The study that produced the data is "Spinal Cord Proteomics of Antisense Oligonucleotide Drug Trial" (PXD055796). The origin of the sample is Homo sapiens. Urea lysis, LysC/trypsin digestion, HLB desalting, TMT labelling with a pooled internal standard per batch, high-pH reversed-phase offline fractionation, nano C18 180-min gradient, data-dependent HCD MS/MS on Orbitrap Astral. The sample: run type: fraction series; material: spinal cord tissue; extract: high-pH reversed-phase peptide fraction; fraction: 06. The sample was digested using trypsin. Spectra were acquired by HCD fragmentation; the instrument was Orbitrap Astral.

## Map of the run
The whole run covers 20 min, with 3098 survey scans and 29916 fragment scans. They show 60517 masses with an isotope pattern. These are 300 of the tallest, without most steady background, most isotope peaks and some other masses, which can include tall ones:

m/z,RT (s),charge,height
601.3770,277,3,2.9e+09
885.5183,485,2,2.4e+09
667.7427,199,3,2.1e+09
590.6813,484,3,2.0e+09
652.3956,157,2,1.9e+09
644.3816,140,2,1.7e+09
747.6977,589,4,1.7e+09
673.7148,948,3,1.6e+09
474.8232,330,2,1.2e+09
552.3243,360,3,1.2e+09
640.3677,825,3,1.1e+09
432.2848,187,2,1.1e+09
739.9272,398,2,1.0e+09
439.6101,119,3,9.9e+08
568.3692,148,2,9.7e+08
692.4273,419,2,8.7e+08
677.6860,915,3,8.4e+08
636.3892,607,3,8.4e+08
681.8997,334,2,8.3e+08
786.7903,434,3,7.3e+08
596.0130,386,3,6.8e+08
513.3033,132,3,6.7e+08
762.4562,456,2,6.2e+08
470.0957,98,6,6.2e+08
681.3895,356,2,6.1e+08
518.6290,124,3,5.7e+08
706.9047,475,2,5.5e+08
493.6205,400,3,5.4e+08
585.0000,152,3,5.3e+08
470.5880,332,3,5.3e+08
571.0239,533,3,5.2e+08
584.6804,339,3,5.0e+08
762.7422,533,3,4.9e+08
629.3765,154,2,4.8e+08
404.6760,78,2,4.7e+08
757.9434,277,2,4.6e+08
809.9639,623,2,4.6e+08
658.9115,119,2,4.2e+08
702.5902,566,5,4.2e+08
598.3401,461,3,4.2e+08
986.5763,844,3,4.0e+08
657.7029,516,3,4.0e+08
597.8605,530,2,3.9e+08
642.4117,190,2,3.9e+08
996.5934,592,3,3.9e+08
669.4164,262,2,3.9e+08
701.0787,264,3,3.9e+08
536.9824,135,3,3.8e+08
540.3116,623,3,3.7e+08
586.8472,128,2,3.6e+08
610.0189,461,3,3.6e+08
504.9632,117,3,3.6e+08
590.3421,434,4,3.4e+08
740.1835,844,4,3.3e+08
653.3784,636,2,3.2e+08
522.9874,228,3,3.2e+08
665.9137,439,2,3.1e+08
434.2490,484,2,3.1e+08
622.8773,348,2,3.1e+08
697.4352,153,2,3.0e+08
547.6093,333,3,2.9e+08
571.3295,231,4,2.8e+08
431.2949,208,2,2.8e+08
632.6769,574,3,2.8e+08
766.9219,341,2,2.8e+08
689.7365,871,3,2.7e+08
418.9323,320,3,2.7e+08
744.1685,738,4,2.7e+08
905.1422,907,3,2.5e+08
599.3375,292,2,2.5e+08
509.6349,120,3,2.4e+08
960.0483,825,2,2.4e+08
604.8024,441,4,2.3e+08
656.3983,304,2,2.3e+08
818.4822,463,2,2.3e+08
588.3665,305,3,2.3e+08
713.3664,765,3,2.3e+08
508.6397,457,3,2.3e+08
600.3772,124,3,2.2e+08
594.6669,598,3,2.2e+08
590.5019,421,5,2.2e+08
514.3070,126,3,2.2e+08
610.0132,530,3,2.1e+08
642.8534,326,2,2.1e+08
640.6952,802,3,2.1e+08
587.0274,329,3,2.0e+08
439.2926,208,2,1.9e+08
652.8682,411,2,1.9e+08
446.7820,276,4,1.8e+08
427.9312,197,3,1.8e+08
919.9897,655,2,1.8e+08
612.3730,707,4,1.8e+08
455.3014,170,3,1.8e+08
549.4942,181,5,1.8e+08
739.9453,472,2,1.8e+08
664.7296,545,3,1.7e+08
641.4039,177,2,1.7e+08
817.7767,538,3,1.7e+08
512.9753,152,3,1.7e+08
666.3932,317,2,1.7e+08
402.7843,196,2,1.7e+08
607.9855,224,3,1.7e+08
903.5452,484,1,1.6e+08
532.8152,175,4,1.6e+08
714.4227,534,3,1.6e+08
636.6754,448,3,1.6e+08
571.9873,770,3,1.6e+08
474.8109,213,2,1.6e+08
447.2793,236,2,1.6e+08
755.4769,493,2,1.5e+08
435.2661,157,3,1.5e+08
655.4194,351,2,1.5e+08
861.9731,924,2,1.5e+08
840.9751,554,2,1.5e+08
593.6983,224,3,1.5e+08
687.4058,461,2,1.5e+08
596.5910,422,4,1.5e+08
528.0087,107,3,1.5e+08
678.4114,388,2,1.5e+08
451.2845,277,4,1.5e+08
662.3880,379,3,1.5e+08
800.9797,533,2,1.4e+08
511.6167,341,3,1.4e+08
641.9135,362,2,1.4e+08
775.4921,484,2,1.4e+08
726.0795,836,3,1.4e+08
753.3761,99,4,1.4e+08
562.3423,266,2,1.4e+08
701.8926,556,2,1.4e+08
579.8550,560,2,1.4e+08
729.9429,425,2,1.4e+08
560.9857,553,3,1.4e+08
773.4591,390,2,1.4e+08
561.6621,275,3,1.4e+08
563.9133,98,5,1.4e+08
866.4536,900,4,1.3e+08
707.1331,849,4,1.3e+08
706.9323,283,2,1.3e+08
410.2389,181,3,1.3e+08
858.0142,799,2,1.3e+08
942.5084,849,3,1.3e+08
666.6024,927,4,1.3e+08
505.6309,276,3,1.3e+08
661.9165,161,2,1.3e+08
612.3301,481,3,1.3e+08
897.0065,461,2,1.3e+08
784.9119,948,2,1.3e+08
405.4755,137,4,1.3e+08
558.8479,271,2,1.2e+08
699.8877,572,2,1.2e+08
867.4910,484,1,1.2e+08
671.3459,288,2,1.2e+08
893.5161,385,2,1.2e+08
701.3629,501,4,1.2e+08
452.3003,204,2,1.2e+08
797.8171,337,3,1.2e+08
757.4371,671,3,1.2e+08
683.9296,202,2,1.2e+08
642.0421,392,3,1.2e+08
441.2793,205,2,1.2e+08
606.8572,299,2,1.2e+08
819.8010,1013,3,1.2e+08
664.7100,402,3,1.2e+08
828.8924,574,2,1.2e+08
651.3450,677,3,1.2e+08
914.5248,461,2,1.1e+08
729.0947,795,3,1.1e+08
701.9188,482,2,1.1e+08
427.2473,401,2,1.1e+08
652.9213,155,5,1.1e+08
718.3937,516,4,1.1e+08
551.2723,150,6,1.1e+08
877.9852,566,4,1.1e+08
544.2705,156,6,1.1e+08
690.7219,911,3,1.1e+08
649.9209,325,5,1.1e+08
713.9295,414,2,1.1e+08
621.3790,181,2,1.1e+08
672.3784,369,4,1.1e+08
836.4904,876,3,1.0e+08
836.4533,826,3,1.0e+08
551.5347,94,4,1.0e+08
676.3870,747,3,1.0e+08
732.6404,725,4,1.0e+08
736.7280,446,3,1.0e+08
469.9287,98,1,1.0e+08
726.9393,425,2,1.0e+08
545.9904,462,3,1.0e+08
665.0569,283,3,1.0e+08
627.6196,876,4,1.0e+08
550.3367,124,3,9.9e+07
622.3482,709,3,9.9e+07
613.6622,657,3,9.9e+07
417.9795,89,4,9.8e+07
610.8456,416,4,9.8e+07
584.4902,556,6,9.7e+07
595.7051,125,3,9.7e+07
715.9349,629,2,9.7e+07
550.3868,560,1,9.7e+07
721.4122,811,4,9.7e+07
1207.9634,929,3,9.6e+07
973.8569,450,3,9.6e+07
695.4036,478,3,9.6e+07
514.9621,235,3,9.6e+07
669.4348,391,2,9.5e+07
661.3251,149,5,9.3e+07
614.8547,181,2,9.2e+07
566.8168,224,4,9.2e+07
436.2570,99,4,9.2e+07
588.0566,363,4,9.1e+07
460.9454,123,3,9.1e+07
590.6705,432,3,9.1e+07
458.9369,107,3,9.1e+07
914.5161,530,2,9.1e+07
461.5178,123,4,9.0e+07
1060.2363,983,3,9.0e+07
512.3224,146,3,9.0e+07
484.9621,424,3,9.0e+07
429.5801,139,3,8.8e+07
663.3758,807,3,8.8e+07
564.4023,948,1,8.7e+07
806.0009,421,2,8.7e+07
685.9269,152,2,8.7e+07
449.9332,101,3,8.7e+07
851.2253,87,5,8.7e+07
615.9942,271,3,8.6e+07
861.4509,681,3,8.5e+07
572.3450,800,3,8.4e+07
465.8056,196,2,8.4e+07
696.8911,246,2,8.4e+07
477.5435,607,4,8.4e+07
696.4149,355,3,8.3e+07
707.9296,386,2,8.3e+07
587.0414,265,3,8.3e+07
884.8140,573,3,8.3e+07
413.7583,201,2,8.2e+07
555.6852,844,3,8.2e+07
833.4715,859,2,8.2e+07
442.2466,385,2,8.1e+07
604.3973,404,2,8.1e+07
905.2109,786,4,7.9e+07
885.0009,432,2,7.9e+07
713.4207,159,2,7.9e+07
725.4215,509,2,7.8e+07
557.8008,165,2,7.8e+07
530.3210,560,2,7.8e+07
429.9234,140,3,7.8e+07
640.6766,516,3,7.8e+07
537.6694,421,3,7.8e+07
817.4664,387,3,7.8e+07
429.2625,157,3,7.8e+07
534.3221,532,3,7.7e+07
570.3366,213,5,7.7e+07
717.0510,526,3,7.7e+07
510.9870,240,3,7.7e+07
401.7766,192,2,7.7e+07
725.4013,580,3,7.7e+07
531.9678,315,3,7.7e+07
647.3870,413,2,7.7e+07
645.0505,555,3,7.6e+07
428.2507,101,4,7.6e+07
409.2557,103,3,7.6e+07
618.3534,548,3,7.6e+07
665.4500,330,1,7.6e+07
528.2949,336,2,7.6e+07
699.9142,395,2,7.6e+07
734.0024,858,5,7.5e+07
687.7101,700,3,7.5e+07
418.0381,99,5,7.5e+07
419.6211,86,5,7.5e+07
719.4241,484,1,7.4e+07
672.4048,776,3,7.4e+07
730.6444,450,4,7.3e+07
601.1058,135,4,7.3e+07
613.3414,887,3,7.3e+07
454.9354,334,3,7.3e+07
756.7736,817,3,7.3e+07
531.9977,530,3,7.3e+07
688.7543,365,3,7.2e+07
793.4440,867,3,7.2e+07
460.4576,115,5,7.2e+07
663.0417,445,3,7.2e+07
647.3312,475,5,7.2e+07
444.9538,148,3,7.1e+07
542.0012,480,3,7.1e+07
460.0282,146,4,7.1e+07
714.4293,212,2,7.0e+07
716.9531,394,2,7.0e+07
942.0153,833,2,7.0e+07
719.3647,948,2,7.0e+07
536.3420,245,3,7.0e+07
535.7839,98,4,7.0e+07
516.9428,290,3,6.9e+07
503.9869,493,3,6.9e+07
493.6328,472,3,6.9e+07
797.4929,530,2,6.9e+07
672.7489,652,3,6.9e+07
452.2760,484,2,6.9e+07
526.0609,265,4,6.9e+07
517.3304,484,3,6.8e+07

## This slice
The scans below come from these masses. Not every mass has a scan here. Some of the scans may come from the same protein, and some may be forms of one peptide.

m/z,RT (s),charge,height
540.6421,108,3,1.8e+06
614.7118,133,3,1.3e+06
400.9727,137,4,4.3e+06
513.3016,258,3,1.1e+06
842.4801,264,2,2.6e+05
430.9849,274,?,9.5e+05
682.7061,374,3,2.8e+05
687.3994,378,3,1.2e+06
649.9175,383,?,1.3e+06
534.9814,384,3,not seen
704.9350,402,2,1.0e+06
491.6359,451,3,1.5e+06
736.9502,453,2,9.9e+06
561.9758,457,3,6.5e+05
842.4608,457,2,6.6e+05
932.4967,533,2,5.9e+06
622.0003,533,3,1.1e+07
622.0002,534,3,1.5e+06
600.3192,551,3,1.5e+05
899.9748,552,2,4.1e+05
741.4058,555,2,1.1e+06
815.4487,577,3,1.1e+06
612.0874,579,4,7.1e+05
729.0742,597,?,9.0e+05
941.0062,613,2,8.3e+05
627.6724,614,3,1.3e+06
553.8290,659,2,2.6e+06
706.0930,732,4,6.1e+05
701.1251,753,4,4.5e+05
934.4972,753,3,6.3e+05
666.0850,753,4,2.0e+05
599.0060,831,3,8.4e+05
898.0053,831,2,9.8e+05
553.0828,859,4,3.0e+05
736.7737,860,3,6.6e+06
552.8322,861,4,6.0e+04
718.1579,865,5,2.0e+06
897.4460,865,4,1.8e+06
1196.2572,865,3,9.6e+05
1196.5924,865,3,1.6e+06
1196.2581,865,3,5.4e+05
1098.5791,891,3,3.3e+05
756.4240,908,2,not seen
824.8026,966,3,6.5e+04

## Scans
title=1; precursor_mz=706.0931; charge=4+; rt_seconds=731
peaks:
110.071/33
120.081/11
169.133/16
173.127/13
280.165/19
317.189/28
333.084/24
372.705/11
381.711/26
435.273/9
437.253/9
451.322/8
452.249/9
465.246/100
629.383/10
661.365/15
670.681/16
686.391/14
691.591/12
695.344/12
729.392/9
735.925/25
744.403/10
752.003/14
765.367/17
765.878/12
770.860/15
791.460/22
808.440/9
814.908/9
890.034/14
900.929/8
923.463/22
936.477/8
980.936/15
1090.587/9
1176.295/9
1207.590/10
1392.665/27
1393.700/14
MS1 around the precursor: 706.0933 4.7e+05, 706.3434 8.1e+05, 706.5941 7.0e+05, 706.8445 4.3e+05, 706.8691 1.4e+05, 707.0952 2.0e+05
Peptide candidates:
1) [+304.2071]-C[+57.0215]PVTVC[+57.0215]GDVHGQFHDLMELFR	confident, 99%
Peaks accounted for: 110.07 (imm H); 120.08 (imm F); 333.08 (internal-C[+57.0215]GD); 435.27 (y3); 437.25 (a1); 465.25 (b1); 661.37 (b3); 695.34 (y5); 744.40 (b4-H2O); 765.37 (y12^2+); 808.44 (y6); 814.91 (y13^2+); 900.93 (y15^2+); 923.46 (y7); 980.94 (y16^2+); 1207.59 (y9); 1392.67 (y11)

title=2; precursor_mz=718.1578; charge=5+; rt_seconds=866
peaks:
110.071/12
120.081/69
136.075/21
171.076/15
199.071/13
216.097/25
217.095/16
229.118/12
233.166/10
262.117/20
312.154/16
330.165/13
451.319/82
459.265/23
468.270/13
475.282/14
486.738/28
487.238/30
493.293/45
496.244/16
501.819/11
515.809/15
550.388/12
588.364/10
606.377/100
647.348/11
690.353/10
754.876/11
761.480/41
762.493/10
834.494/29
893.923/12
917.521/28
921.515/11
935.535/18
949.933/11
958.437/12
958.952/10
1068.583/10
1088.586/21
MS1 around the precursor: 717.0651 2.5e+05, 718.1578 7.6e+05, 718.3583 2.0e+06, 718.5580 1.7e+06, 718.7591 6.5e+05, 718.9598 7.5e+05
Peptide candidates:
1) [+304.2071]-STLIDTLFNTNFEDYESSHFC[+57.0215]PNVK[+304.2071]	confident, 99%
Peaks accounted for: 110.07 (imm H); 120.08 (imm F); 136.08 (imm Y); 216.10 (internal-NT); 229.12 (internal-ID); 262.12 (internal-FN); 312.15 (internal-IDT-H2O); 330.17 (internal-IDT); 451.32 (y1); 475.28 (b2-H2O); 493.29 (b2); 550.39 (y2); 588.36 (b3-H2O); 606.38 (b3); 690.35 (y9^2+); 754.88 (y10^2+); 761.48 (y4); 834.49 (b5); 893.92 (y12^2+); 917.52 (b6-H2O); 921.52 (y5); 935.54 (b6); 949.93 (y13-NH3^2+); 958.44 (y13^2+); 1068.58 (y6)

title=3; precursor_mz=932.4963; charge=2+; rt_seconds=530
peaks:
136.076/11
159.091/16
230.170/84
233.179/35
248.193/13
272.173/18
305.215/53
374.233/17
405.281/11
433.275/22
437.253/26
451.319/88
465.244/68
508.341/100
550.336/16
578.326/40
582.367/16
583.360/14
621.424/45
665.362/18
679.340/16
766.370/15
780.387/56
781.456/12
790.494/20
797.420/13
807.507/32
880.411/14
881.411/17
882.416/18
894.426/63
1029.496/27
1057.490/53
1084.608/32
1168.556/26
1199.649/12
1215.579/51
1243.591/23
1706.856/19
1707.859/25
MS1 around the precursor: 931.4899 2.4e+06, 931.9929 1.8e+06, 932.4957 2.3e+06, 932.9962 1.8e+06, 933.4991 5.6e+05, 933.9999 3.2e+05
Peptide candidates:
1) [+304.2071]-C[+57.0215]ISDNYWLGK[+304.2071]	confident, 99%
Peaks accounted for: 136.08 (imm Y); 159.09 (imm W); 305.22 (cleaved tag); 437.25 (a1); 451.32 (y1); 465.24 (b1); 508.34 (y2); 550.34 (a2); 578.33 (b2); 621.42 (y3); 665.36 (b3); 780.39 (b4); 807.51 (y4); 894.43 (b5); 1029.50 (a6); 1057.49 (b6); 1084.61 (y6); 1199.65 (y7)

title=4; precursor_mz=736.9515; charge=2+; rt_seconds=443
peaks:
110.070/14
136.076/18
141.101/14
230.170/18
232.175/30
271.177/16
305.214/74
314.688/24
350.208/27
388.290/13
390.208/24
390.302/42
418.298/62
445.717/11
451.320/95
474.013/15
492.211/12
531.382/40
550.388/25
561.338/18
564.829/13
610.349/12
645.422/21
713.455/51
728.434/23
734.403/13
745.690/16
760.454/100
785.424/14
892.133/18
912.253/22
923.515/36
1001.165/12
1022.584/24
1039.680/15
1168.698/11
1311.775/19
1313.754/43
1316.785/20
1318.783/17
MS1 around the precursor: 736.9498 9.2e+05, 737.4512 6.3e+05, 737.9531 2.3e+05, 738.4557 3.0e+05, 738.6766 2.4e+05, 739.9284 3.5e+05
Peptide candidates:
1) [+304.2071]-LINDYVK[+304.2071]	confident, 99%
Peaks accounted for: 136.08 (imm Y); 305.21 (cleaved tag); 390.30 (a1); 418.30 (b1); 451.32 (y1); 492.21 (internal-NDYV); 531.38 (b2); 550.39 (y2); 645.42 (b3); 713.46 (y3); 728.43 (parent-NH3^2+); 760.45 (b4); 923.52 (b5); 1022.58 (b6)

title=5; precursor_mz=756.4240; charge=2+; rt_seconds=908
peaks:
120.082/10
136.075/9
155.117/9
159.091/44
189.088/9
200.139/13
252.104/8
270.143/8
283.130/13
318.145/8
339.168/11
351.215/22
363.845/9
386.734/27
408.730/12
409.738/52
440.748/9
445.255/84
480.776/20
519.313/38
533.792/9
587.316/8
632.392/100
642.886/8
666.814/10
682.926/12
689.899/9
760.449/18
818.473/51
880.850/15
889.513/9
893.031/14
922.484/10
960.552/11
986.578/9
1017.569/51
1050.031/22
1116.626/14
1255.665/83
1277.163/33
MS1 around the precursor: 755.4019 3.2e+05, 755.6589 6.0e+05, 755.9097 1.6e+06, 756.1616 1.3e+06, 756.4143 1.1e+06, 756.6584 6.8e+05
Peptide candidates:
1) [+304.2071]-VDIWAAGVITY	confident, 99%
Peaks accounted for: 136.08 (imm Y); 159.09 (imm W); 283.13 (y2); 519.31 (b2); 632.39 (b3); 818.47 (b4); 889.51 (b5); 960.55 (b6); 1017.57 (b7); 1116.63 (b8)

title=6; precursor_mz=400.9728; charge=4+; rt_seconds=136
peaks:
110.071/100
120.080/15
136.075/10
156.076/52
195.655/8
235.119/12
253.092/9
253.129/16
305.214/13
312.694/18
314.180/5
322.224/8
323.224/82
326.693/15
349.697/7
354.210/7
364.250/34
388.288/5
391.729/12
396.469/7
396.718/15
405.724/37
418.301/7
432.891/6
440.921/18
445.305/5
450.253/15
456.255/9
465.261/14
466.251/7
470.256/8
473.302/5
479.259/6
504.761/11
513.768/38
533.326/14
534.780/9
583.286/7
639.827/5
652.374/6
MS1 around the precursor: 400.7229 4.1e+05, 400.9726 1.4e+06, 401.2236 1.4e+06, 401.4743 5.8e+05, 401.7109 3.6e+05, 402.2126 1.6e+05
Peptide candidates: unassigned

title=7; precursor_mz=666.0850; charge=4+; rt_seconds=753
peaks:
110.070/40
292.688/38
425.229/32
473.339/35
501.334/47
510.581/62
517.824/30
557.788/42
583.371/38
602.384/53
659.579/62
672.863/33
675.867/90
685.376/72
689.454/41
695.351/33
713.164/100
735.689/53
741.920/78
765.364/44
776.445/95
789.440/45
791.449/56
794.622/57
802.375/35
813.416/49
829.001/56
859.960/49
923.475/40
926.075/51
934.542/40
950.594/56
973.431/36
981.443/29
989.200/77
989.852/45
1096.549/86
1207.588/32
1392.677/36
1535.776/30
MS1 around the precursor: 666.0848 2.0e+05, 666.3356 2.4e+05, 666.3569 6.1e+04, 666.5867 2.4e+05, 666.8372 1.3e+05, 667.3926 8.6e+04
Against scan 1, the neutral mass is about 160.03 Da lighter. The peaks in common include that scan's y5, y7, y9, y11 and y12^2+. Shifted by that mass: scan 1's b3 to 501.33 (b2 here).
Peptide candidates:
1) [+304.2071]-PVTVC[+57.0215]GDVHGQFHDLMELFR	probable, 90%
Peaks accounted for: 110.07 (imm H); 473.34 (a2); 501.33 (b2); 510.58 (y12^3+); 602.38 (b3); 695.35 (y5); 765.36 (y12^2+); 923.48 (y7); 1207.59 (y9); 1392.68 (y11)

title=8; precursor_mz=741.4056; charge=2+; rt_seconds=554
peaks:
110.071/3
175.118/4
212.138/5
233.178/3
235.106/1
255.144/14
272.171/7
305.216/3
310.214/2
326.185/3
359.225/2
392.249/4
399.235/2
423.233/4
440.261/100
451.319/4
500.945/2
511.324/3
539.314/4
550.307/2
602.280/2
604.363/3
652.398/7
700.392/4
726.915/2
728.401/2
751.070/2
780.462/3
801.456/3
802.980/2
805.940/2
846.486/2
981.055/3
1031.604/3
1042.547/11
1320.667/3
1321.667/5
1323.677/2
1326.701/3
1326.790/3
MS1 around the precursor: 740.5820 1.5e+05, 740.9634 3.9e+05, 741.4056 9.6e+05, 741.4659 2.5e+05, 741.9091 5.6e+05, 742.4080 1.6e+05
Peptide candidates:
1) [+304.2071]-SFLQFDPAPR	confident, 99%
Peaks accounted for: 175.12 (y1); 255.14 (y2-NH3); 272.17 (y2); 305.22 (cleaved tag); 326.19 (y3-NH3); 392.25 (b1); 423.23 (y4-NH3); 440.26 (y4); 511.32 (a2); 539.31 (b2); 652.40 (b3); 780.46 (b4); 1042.55 (b6)

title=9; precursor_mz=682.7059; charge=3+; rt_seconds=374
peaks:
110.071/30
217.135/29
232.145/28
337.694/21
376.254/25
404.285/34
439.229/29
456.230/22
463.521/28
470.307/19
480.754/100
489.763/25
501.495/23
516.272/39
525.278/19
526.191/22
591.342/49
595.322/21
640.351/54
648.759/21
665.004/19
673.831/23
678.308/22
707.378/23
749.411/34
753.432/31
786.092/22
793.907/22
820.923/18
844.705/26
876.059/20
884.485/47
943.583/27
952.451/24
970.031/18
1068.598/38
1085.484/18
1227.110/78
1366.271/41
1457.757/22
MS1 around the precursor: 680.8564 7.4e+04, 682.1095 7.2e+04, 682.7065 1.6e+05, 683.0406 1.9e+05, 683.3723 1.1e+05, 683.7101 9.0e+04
Peptide candidates:
1) [+304.2071]-ASQTGQTALMLAISHGR	confident, 99%
Peaks accounted for: 110.07 (imm H); 376.25 (b1); 456.23 (y4); 591.34 (b3); 640.35 (y6); 749.41 (b5); 753.43 (y7); 884.49 (y8); 1068.60 (y10)

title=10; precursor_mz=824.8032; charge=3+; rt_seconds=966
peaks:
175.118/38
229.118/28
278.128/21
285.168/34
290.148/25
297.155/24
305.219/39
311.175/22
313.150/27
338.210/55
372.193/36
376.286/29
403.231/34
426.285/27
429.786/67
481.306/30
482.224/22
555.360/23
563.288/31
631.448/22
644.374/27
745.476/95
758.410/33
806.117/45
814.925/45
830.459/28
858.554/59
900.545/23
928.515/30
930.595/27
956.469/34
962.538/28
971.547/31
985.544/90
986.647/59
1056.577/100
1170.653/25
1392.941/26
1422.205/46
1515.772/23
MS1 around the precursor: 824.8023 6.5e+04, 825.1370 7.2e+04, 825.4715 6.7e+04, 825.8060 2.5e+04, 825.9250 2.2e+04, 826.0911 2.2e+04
Peptide candidates:
1) [+304.2071]-VLLDLQETSLAGVANQLLDR	confident, 99%
Peaks accounted for: 175.12 (y1); 290.15 (y2); 376.29 (a1); 403.23 (y3); 644.37 (y5); 745.48 (b4); 758.41 (y6); 858.55 (b5); 928.52 (y8); 985.54 (y9); 1056.58 (y10)

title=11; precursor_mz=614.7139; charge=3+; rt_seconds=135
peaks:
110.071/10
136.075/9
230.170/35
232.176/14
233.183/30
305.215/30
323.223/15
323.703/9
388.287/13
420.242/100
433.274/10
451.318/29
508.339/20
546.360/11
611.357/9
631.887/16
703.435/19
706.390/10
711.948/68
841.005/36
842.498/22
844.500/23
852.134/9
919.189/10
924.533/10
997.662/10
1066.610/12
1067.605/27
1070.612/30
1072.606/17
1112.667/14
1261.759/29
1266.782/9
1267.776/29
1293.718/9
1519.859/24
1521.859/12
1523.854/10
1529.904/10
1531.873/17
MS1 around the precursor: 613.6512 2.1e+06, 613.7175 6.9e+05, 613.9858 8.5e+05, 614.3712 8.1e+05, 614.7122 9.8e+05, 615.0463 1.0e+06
Peptide candidates:
1) [+304.2071]-DPGTVANK[+304.2071]K[+304.2071]	probable, 90%
Peaks accounted for: 305.22 (cleaved tag); 420.24 (b1); 451.32 (y1); 703.44 (y8-NH3^2+); 711.95 (y8^2+); 997.66 (y3)

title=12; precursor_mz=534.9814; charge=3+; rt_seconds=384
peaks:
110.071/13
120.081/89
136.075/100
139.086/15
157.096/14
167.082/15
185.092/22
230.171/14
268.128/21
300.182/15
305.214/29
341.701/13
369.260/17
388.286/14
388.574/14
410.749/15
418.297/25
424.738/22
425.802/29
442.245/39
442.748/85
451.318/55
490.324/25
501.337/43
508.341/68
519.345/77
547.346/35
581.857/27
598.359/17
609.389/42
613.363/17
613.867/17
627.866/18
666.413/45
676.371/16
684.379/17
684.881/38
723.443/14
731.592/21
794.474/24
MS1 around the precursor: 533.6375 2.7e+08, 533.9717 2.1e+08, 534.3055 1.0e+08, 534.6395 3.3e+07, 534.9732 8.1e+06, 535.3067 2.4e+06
Peptide candidates:
1) [+304.2071]-LTFQEATGK[+304.2071]	confident, 99%
Peaks accounted for: 120.08 (imm F); 305.21 (cleaved tag); 418.30 (b1); 451.32 (y1); 501.34 (b2-H2O); 508.34 (y2); 519.35 (b2); 609.39 (y3); 666.41 (b3); 794.47 (b4)

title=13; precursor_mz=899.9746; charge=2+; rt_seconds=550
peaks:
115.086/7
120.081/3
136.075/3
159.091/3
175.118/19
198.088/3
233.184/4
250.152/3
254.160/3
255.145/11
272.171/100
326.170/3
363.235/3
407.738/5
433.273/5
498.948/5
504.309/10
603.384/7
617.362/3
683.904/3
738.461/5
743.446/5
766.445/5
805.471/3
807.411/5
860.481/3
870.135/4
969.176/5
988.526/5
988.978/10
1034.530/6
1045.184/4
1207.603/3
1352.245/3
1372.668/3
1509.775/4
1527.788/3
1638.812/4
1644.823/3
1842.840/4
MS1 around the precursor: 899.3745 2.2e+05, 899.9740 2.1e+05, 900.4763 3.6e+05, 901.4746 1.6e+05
Peptide candidates:
1) [+304.2071]-QAVYFFSPAPDPR	confident, 99%
Peaks accounted for: 120.08 (imm F); 136.08 (imm Y); 175.12 (y1); 254.16 (y2-H2O); 255.15 (y2-NH3); 272.17 (y2); 433.27 (b1); 504.31 (b2); 603.38 (b3); 766.45 (b4); 1509.78 (b11-H2O); 1527.79 (b11)

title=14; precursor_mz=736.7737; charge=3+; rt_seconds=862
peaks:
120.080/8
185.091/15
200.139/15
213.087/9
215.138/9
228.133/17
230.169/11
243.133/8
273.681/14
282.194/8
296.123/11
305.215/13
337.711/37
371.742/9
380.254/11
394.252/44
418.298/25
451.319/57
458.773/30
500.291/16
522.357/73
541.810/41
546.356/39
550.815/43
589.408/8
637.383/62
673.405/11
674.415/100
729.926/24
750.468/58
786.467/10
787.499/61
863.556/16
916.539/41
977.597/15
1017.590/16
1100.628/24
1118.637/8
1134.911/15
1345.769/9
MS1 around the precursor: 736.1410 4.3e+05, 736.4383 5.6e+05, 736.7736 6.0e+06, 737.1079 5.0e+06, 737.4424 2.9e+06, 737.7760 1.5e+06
Peptide candidates:
1) [+304.2071]-IQQIETTLNILDAK[+304.2071]	confident, 99%
Peaks accounted for: 200.14 (internal-LN-CO); 215.14 (internal-TL); 228.13 (internal-LN); 243.13 (internal-IE); 305.22 (cleaved tag); 418.30 (b1); 451.32 (y1); 522.36 (y2); 546.36 (b2); 637.38 (y3); 674.42 (b3); 750.47 (y4); 787.50 (b4); 863.56 (y5); 916.54 (b5); 977.60 (y6); 1017.59 (b6); 1100.63 (b7-H2O); 1118.64 (b7); 1345.77 (b9)

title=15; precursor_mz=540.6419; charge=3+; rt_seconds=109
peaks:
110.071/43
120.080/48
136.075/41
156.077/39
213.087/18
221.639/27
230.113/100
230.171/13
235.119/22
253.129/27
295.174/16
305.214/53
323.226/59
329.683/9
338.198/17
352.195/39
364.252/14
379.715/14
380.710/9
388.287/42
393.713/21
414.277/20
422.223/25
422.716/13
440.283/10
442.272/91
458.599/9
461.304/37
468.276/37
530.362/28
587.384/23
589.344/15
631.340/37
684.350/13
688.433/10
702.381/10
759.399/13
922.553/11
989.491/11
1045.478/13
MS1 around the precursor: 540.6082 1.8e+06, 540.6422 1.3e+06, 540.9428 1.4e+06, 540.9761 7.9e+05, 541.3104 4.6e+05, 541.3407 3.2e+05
Peptide candidates:
1) [+304.2071]-HFNTGPK[+304.2071]PN	probable, 85%
Peaks accounted for: 110.07 (imm H); 120.08 (imm F); 213.09 (y2-NH3); 221.64 (b1^2+); 230.11 (y2); 295.17 (b2^2+); 305.21 (cleaved tag); 352.20 (b3^2+); 393.71 (b4-H2O^2+); 414.28 (a1); 422.22 (b5-H2O^2+); 422.72 (b5-NH3^2+); 442.27 (b1); 530.36 (internal-PK[+304.2071]); 587.38 (internal-GPK[+304.2071]); 589.34 (b2); 688.43 (internal-TGPK[+304.2071])

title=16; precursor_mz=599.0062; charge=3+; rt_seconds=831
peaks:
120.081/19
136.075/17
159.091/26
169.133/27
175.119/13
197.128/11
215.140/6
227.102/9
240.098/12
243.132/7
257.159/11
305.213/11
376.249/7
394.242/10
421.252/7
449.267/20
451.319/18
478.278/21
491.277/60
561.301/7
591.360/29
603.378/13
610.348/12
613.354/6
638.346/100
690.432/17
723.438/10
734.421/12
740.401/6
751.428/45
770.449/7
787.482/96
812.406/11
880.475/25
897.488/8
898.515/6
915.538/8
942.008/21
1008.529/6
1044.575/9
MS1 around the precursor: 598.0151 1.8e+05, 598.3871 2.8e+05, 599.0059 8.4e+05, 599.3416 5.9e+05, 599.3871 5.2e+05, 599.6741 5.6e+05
Peptide candidates:
1) [+304.2071]-ADFLEQPVLGFVR	confident, 99%
Peaks accounted for: 120.08 (imm F); 169.13 (internal-PV-CO); 175.12 (y1); 197.13 (internal-PV); 215.14 (internal-LE-CO); 243.13 (internal-LE); 257.16 (y2-NH3); 305.21 (cleaved tag); 376.25 (b1); 394.24 (y7^2+); 421.25 (y3); 478.28 (y4); 491.28 (b2); 591.36 (y5); 610.35 (a3); 638.35 (b3); 690.43 (y6); 723.44 (a4); 751.43 (b4); 770.45 (y7-NH3); 787.48 (y7); 880.48 (b5); 898.52 (y8-NH3); 915.54 (y8); 1008.53 (b6); 1044.58 (y9)

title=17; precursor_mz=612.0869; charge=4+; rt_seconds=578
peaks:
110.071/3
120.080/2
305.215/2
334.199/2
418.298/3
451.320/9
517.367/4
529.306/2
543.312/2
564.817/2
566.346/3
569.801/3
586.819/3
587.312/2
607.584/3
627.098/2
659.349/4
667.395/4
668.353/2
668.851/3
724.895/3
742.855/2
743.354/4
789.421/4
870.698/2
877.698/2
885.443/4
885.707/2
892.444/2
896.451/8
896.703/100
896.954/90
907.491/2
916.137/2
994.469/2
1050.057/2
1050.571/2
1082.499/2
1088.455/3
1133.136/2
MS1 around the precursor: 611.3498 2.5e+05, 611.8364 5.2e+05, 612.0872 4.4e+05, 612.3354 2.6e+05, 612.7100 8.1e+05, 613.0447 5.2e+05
Peptide candidates:
1) [+304.2071]-LVPYGNHSYLESLTDK[+304.2071] as its M+1 isotope	confident, 99%
Peaks accounted for: 110.07 (imm H); 305.22 (cleaved tag); 334.20 (y3^2+); 418.30 (b1); 451.32 (y1); 517.37 (b2); 543.31 (b7^2+); 566.35 (y2); 586.82 (b8^2+); 607.58 (parent-NH3^4+); 659.35 (b9-H2O^2+); 667.40 (y3); 668.35 (b9^2+); 668.85 (b9^2+ iso1); 724.90 (b10^2+); 789.42 (b11^2+)

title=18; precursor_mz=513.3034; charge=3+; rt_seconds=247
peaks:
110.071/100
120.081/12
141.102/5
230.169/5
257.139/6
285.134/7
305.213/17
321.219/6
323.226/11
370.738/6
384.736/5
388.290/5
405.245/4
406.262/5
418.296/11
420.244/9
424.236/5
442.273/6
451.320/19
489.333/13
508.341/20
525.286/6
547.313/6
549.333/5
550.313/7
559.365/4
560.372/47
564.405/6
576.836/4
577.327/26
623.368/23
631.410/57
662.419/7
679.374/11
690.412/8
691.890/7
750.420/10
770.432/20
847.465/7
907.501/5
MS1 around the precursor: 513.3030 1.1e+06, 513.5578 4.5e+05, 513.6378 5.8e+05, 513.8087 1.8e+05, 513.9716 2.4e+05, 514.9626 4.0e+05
Peptide candidates:
1) [+304.2071]-LAAAHFDGK[+304.2071]	confident, 99%
Peaks accounted for: 110.07 (imm H); 120.08 (imm F); 257.14 (internal-HF-CO); 285.13 (internal-HF); 305.21 (cleaved tag); 384.74 (b5^2+); 418.30 (b1); 451.32 (y1); 489.33 (b2); 508.34 (y2); 525.29 (y7^2+); 560.37 (b3); 623.37 (y3); 631.41 (b4); 770.43 (y4); 907.50 (y5)

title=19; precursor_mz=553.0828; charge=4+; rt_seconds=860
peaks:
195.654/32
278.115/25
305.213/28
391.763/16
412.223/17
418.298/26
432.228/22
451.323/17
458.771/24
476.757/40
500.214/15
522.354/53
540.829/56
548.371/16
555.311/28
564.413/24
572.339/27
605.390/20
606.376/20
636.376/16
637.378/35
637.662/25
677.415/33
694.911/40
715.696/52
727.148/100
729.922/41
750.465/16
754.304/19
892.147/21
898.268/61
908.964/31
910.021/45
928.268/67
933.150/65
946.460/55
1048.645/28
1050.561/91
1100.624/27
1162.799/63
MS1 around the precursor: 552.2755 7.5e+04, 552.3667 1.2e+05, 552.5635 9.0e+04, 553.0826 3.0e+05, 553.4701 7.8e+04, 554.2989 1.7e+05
Peptide candidates:
1) [+304.2071]-IQQIETTLNILDAK[+304.2071] as its M+1 isotope	probable, 90%
Peaks accounted for: 305.21 (cleaved tag); 418.30 (b1); 451.32 (y1); 522.35 (y2); 637.38 (y3); 750.47 (y4); 1100.62 (b7-H2O)

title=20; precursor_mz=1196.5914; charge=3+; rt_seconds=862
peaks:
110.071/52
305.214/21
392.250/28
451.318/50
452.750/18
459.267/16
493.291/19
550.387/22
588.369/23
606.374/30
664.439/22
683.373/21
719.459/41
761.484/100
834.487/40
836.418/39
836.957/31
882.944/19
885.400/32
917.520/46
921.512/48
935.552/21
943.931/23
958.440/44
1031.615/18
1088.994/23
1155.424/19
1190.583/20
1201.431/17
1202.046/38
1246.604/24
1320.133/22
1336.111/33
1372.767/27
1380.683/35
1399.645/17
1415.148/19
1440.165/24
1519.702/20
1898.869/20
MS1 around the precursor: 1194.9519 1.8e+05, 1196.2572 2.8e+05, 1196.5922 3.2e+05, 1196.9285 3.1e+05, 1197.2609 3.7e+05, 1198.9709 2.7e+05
Peptide candidates:
1) [+304.2071]-STLIDTLFNTNFEDYESSHFC[+57.0215]PNVK[+304.2071] as its M+1 isotope	confident, 98%
Peaks accounted for: 110.07 (imm H); 305.21 (cleaved tag); 392.25 (b1); 451.32 (y1); 452.75 (y5-NH3^2+); 493.29 (b2); 550.39 (y2); 588.37 (b3-H2O); 606.37 (b3); 664.44 (y3); 719.46 (b4); 761.48 (y4); 834.49 (b5); 836.42 (y11^2+); 885.40 (y12-NH3^2+); 917.52 (b6-H2O); 921.51 (y5); 958.44 (y13^2+); 1088.99 (y15^2+); 1190.58 (parent-NH3^3+); 1898.87 (y13-NH3)

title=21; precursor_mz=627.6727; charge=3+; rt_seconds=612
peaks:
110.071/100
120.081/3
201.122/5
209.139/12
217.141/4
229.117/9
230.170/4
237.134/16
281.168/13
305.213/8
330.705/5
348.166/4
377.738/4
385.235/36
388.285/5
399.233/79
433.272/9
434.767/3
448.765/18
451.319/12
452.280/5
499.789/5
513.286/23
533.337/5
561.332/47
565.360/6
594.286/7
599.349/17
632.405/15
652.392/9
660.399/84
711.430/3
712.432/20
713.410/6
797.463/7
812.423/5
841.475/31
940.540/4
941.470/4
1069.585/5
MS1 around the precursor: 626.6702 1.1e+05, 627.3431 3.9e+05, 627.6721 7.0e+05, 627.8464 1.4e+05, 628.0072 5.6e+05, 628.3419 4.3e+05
Peptide candidates:
1) [+304.2071]-FFIEVEC[+57.0215]SNK[+304.2071]	confident, 99%
Peaks accounted for: 120.08 (imm F); 305.21 (cleaved tag); 451.32 (y1); 452.28 (b1); 565.36 (y2); 599.35 (b2); 652.39 (y3); 712.43 (b3); 812.42 (y4); 841.48 (b4); 940.54 (b5); 941.47 (y5); 1069.59 (b6)

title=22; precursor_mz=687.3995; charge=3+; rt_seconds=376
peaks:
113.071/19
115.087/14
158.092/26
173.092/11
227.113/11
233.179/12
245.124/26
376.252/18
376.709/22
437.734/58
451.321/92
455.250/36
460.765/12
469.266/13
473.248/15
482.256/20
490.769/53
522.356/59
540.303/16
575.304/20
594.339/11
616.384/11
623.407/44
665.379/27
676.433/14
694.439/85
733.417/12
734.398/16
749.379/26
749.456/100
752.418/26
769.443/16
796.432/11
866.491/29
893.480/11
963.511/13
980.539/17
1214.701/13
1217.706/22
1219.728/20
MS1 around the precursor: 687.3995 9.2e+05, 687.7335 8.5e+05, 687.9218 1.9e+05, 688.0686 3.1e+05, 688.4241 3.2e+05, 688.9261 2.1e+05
Peptide candidates:
1) [+304.2071]-TTSASR[+0.9840]AVSSLATAK[+304.2071]	probable, 90%
Peaks accounted for: 173.09 (internal-AT); 227.11 (internal-SR[+0.9840]-H2O); 245.12 (internal-SR[+0.9840]); 451.32 (y1); 455.25 (b6^2+); 482.26 (b7-NH3^2+); 490.77 (b7^2+); 522.36 (y2); 540.30 (b8^2+); 575.30 (b9-NH3^2+); 594.34 (b3); 623.41 (y3); 665.38 (b4); 676.43 (y4-H2O); 694.44 (y4); 734.40 (b5-H2O); 752.42 (b5); 796.43 (b14-H2O^2+); 963.51 (b7-NH3); 980.54 (b7)

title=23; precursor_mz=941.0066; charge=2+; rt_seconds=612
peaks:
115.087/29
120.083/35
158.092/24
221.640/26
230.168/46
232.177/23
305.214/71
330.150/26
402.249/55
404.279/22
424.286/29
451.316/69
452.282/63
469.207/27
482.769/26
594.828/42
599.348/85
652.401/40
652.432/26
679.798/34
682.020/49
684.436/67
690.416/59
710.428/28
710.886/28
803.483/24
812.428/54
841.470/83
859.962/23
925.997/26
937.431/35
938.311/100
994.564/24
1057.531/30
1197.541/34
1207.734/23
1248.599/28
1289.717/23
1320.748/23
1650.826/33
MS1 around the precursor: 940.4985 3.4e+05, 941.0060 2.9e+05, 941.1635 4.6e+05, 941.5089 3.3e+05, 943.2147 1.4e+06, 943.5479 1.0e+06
The same neutral mass as scan 21, at another charge and at about the same time. The peaks in common include that scan's b1, b2, b4, y1, y3 and y4.
Peptide candidates:
1) [+304.2071]-FFIEVEC[+57.0215]SNK[+304.2071]	confident, 99%
Peaks accounted for: 120.08 (imm F); 305.21 (cleaved tag); 424.29 (a1); 451.32 (y1); 452.28 (b1); 599.35 (b2); 652.40 (y3); 684.44 (a3); 812.43 (y4); 841.47 (b4)

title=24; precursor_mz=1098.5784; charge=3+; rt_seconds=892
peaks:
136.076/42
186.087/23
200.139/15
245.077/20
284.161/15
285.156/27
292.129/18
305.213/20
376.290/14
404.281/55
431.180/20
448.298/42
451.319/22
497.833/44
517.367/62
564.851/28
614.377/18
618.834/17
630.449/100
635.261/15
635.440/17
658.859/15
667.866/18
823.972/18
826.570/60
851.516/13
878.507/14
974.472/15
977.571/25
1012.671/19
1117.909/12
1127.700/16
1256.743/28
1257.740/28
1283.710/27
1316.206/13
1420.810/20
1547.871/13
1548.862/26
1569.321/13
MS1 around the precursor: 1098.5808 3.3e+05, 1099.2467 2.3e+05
Peptide candidates:
1) [+304.2071]-LMSELVSNGVQIYQFPTDDDTIAK[+304.2071] as its M+1 isotope	possible, 60%
Peaks accounted for: 136.08 (imm Y); 305.21 (cleaved tag); 451.32 (y1); 635.44 (y3); 851.52 (y5); 878.51 (b5); 977.57 (b6)

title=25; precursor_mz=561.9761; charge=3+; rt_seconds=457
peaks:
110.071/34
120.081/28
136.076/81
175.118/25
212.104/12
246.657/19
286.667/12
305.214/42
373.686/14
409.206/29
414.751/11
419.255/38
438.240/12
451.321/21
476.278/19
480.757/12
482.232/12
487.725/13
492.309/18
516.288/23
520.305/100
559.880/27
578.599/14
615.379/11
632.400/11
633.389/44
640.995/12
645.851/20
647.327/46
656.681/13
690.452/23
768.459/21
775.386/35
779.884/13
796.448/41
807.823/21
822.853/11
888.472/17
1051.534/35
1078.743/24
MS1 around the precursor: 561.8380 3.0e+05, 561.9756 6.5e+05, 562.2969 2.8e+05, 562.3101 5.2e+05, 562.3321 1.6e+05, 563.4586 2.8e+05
Peptide candidates:
1) [+304.2071]-NTLYLQMNNLR	confident, 99%
Peaks accounted for: 136.08 (imm Y); 175.12 (y1); 305.21 (cleaved tag); 419.26 (b1); 492.31 (a2); 516.29 (y4); 520.31 (b2); 615.38 (b3-H2O); 633.39 (b3); 647.33 (y5); 768.46 (a4); 775.39 (y6); 796.45 (b4); 888.47 (y7); 1051.53 (y8)

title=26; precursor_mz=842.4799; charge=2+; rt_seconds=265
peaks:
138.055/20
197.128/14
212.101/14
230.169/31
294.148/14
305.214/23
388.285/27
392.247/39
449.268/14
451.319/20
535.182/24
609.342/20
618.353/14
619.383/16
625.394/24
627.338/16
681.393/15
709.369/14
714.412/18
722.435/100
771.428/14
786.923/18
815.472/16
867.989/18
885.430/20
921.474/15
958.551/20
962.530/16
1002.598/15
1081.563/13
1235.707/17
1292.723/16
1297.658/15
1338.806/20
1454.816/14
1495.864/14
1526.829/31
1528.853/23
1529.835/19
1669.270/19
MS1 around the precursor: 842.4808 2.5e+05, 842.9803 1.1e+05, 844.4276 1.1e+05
Peptide candidates:
1) [+304.2071]-SGPPATFPSSK[+304.2071]	confident, 99%
Peaks accounted for: 305.21 (cleaved tag); 392.25 (b1); 449.27 (b2); 451.32 (y1); 609.34 (y9-H2O^2+); 618.35 (y9^2+); 625.39 (y3); 714.41 (b5); 722.44 (y4); 815.47 (b6); 962.53 (b7); 1235.71 (y9); 1292.72 (y10)

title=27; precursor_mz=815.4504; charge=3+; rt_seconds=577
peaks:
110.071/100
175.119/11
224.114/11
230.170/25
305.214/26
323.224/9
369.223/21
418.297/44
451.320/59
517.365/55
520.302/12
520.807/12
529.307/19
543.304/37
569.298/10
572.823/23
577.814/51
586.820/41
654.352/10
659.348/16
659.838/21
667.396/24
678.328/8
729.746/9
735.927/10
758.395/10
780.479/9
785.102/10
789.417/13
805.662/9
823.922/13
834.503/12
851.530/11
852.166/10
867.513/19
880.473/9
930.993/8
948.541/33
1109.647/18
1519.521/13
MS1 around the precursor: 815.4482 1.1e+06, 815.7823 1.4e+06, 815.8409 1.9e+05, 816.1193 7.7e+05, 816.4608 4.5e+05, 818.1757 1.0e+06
Peptide candidates:
1) [+304.2071]-LVPYGNHSYLESLTDK[+304.2071]	confident, 99%
Peaks accounted for: 110.07 (imm H); 305.21 (cleaved tag); 418.30 (b1); 451.32 (y1); 517.37 (b2); 543.30 (b7^2+); 577.81 (b8-H2O^2+); 586.82 (b8^2+); 659.35 (b9-H2O^2+); 659.84 (b9-NH3^2+); 667.40 (y3); 780.48 (y4); 789.42 (b11^2+); 823.92 (b12-H2O^2+); 834.50 (b5); 867.51 (y5); 880.47 (b13-H2O^2+); 930.99 (b14-H2O^2+); 948.54 (b6); 1109.65 (y7)

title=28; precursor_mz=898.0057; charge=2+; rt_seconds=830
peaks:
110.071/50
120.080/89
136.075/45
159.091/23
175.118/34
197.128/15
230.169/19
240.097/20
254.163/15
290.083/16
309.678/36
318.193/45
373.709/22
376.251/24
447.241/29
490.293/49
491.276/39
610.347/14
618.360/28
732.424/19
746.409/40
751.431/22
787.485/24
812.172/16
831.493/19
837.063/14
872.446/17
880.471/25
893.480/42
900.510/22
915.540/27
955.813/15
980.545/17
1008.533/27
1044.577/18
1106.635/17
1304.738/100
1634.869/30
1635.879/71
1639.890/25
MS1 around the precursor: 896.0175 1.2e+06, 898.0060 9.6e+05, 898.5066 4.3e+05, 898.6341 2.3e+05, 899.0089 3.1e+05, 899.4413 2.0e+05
Same neutral mass as scan 16, at another charge and at about the same time. The peaks in common include scan 16's b2, b4, b5, b6, y1, y7, y8 and y9.
Peptide candidates:
1) [+304.2071]-ADFLEQPVLGFVR	confident, 99%
Peaks accounted for: 120.08 (imm F); 175.12 (y1); 376.25 (b1); 491.28 (b2); 610.35 (a3); 751.43 (b4); 787.49 (y7); 880.47 (b5); 915.54 (y8); 1008.53 (b6); 1044.58 (y9); 1304.74 (y11)

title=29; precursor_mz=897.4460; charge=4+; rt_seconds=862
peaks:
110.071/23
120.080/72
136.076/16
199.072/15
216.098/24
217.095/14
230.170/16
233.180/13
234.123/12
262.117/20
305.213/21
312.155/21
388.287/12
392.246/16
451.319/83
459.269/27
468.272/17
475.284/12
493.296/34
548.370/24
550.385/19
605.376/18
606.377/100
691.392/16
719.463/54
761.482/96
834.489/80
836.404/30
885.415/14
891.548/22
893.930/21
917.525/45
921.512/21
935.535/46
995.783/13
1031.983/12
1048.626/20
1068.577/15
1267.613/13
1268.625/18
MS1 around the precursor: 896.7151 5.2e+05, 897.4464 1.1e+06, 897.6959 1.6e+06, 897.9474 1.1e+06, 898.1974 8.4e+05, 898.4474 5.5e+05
The same neutral mass as scan 2, at another charge and at about the same time. Shared peaks include scan 2's b5, b6, y1, y2, y4, y5, y6 and y12^2+.
Peptide candidates:
1) [+304.2071]-STLIDTLFNTNFEDYESSHFC[+57.0215]PNVK[+304.2071]	confident, 99%
Peaks accounted for: 110.07 (imm H); 120.08 (imm F); 136.08 (imm Y); 216.10 (internal-NT); 234.12 (internal-FN-CO); 262.12 (internal-FN); 305.21 (cleaved tag); 392.25 (b1); 451.32 (y1); 475.28 (b2-H2O); 493.30 (b2); 550.39 (y2); 606.38 (b3); 719.46 (b4); 761.48 (y4); 834.49 (b5); 836.40 (y11^2+); 885.42 (y12-NH3^2+); 893.93 (y12^2+); 917.53 (b6-H2O); 921.51 (y5); 935.54 (b6); 1031.98 (y14^2+); 1048.63 (b7); 1068.58 (y6)

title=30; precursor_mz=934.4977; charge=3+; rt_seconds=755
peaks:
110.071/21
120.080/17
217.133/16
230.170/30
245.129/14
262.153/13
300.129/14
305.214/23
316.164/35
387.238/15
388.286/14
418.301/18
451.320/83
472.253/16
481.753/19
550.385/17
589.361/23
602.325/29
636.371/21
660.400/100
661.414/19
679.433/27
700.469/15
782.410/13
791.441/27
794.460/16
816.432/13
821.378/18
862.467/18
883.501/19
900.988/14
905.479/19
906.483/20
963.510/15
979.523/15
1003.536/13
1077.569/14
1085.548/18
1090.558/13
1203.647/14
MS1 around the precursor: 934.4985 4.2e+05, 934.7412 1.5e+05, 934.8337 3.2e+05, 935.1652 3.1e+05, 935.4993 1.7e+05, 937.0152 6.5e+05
Peptide candidates:
1) [+304.2071]-VNAAMNGQLPFAVVGSM[+15.9949]DEVK[+304.2071]	confident, 99%
Peaks accounted for: 120.08 (imm F); 217.13 (internal-PF-CO); 245.13 (internal-PF); 300.13 (internal-NGQ); 305.21 (cleaved tag); 316.16 (internal-PFA); 451.32 (y1); 550.39 (y2); 589.36 (b3); 660.40 (b4); 661.41 (y3-H2O); 679.43 (y3); 791.44 (b5); 794.46 (y4); 905.48 (b6); 906.48 (b6 iso1); 1085.55 (y7); 1090.56 (b8); 1203.65 (b9)

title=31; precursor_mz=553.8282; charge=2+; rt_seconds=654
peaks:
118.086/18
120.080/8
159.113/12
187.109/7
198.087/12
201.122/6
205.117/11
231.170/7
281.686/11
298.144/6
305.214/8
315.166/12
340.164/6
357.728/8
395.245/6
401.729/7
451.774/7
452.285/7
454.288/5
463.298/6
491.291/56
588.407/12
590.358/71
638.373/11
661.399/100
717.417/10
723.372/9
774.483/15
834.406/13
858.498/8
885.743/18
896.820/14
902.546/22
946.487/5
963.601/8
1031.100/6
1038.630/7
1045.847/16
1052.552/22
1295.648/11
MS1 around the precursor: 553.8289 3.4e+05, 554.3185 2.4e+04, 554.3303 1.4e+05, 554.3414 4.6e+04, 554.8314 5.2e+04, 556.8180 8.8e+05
Peptide candidates:
1) [+304.2071]-WVAIQSV	confident, 99%
Peaks accounted for: 118.09 (y1); 187.11 (y2-H2O); 205.12 (y2); 305.21 (cleaved tag); 315.17 (y3-H2O); 463.30 (a1); 491.29 (b1); 590.36 (b2); 661.40 (b3); 774.48 (b4); 902.55 (b5)

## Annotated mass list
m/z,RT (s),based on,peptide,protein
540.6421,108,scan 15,[+304.2071]-HFNTGPK[+304.2071]PN,DCLK1
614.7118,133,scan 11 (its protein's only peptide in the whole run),[+304.2071]-DPGTVANK[+304.2071]K[+304.2071],STAM (rests on one peptide)
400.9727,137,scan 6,unknown,-
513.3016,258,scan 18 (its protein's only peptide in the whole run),[+304.2071]-LAAAHFDGK[+304.2071],NMRAL1 (rests on one peptide)
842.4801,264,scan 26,[+304.2071]-SGPPATFPSSK[+304.2071],OGDHL
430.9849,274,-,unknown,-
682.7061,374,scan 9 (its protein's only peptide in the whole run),[+304.2071]-ASQTGQTALMLAISHGR,KANK3 (rests on one peptide)
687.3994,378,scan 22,[+304.2071]-TTSASR[+0.9840]AVSSLATAK[+304.2071],DCLK1
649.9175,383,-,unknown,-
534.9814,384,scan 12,[+304.2071]-LTFQEATGK[+304.2071],CNDP2
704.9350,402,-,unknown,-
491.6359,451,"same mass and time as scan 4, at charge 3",[+304.2071]-LINDYVK[+304.2071],SERPINA3
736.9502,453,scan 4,[+304.2071]-LINDYVK[+304.2071],SERPINA3
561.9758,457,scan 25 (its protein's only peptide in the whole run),[+304.2071]-NTLYLQMNNLR,IGHV3-38 (rests on one peptide)
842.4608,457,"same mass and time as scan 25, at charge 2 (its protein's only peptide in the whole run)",[+304.2071]-NTLYLQMNNLR,IGHV3-38 (rests on one peptide)
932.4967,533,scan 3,[+304.2071]-C[+57.0215]ISDNYWLGK[+304.2071],CNDP2
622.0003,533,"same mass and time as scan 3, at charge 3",[+304.2071]-C[+57.0215]ISDNYWLGK[+304.2071],CNDP2
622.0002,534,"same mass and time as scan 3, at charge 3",[+304.2071]-C[+57.0215]ISDNYWLGK[+304.2071],CNDP2
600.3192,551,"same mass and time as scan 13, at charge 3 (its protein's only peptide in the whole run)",[+304.2071]-QAVYFFSPAPDPR,PRMT7 (rests on one peptide)
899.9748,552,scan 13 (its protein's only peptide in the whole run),[+304.2071]-QAVYFFSPAPDPR,PRMT7 (rests on one peptide)
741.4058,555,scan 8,[+304.2071]-SFLQFDPAPR,PPP2CA (or a close relative)
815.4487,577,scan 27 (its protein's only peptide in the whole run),[+304.2071]-LVPYGNHSYLESLTDK[+304.2071],BECN1 (rests on one peptide)
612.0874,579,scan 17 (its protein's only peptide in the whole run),[+304.2071]-LVPYGNHSYLESLTDK[+304.2071] as its M+1 isotope,BECN1 (rests on one peptide)
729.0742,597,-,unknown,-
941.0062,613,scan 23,[+304.2071]-FFIEVEC[+57.0215]SNK[+304.2071],CNDP2
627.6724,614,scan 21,[+304.2071]-FFIEVEC[+57.0215]SNK[+304.2071],CNDP2
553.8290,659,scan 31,[+304.2071]-WVAIQSV,CNDP2
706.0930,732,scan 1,[+304.2071]-C[+57.0215]PVTVC[+57.0215]GDVHGQFHDLMELFR,PPP2CA (or a close relative)
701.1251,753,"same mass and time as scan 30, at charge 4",[+304.2071]-VNAAMNGQLPFAVVGSM[+15.9949]DEVK[+304.2071],SEPTIN10
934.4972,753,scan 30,[+304.2071]-VNAAMNGQLPFAVVGSM[+15.9949]DEVK[+304.2071],SEPTIN10
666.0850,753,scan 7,[+304.2071]-PVTVC[+57.0215]GDVHGQFHDLMELFR,PPP2CA (or a close relative)
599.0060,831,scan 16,[+304.2071]-ADFLEQPVLGFVR,SLC4A1
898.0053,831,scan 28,[+304.2071]-ADFLEQPVLGFVR,SLC4A1
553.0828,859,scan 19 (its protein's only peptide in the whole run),[+304.2071]-IQQIETTLNILDAK[+304.2071] as its M+1 isotope,WASHC3 (rests on one peptide)
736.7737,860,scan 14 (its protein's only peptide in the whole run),[+304.2071]-IQQIETTLNILDAK[+304.2071],WASHC3 (rests on one peptide)
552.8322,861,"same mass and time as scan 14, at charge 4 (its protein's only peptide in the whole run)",[+304.2071]-IQQIETTLNILDAK[+304.2071],WASHC3 (rests on one peptide)
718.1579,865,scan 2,[+304.2071]-STLIDTLFNTNFEDYESSHFC[+57.0215]PNVK[+304.2071],SEPTIN10
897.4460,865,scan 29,[+304.2071]-STLIDTLFNTNFEDYESSHFC[+57.0215]PNVK[+304.2071],SEPTIN10
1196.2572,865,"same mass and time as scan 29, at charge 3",[+304.2071]-STLIDTLFNTNFEDYESSHFC[+57.0215]PNVK[+304.2071],SEPTIN10
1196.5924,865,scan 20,[+304.2071]-STLIDTLFNTNFEDYESSHFC[+57.0215]PNVK[+304.2071] as its M+1 isotope,SEPTIN10
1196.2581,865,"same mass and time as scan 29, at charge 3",[+304.2071]-STLIDTLFNTNFEDYESSHFC[+57.0215]PNVK[+304.2071],SEPTIN10
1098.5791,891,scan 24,[+304.2071]-LMSELVSNGVQIYQFPTDDDTIAK[+304.2071] as its M+1 isotope (uncertain),"SEPTIN10, if the peptide is right"
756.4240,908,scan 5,[+304.2071]-VDIWAAGVITY,DCLK1 (or a close relative)
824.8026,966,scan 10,[+304.2071]-VLLDLQETSLAGVANQLLDR,SLC4A1

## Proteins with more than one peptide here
- Scans 1, 7 and 8: 3 peptides of Serine/threonine-protein phosphatase 2A catalytic subunit alpha isoform (PPP2CA, P67775). These scans cover residues 50-70 and 285-294 of its 309 residues. Each could also come from a close relative.
- Scans 2, 20, 29 and 30: 2 peptides of Septin-10 (SEPTIN10, Q9P0V9). These scans cover residues 80-104 and 249-269 of its 454 residues. Scan 24 may belong here too.
- Scans 3, 12, 21, 23 and 31: 4 peptides of Cytosolic non-specific dipeptidase (CNDP2, Q96KP4). These scans cover residues 25-31, 192-201, 216-225 and 422-430 of its 475 residues.
- Scans 5, 15 and 22: 3 peptides of Serine/threonine-protein kinase DCLK1 (DCLK1, O15075). These scans cover residues 156-170, 568-578 and 668-676 of its 740 residues. 1 of the peptides could also come from a close relative.
- Scans 10, 16 and 28: 2 peptides of Band 3 anion transport protein (SLC4A1, P02730). These scans cover residues 119-138 and 234-246 of its 911 residues.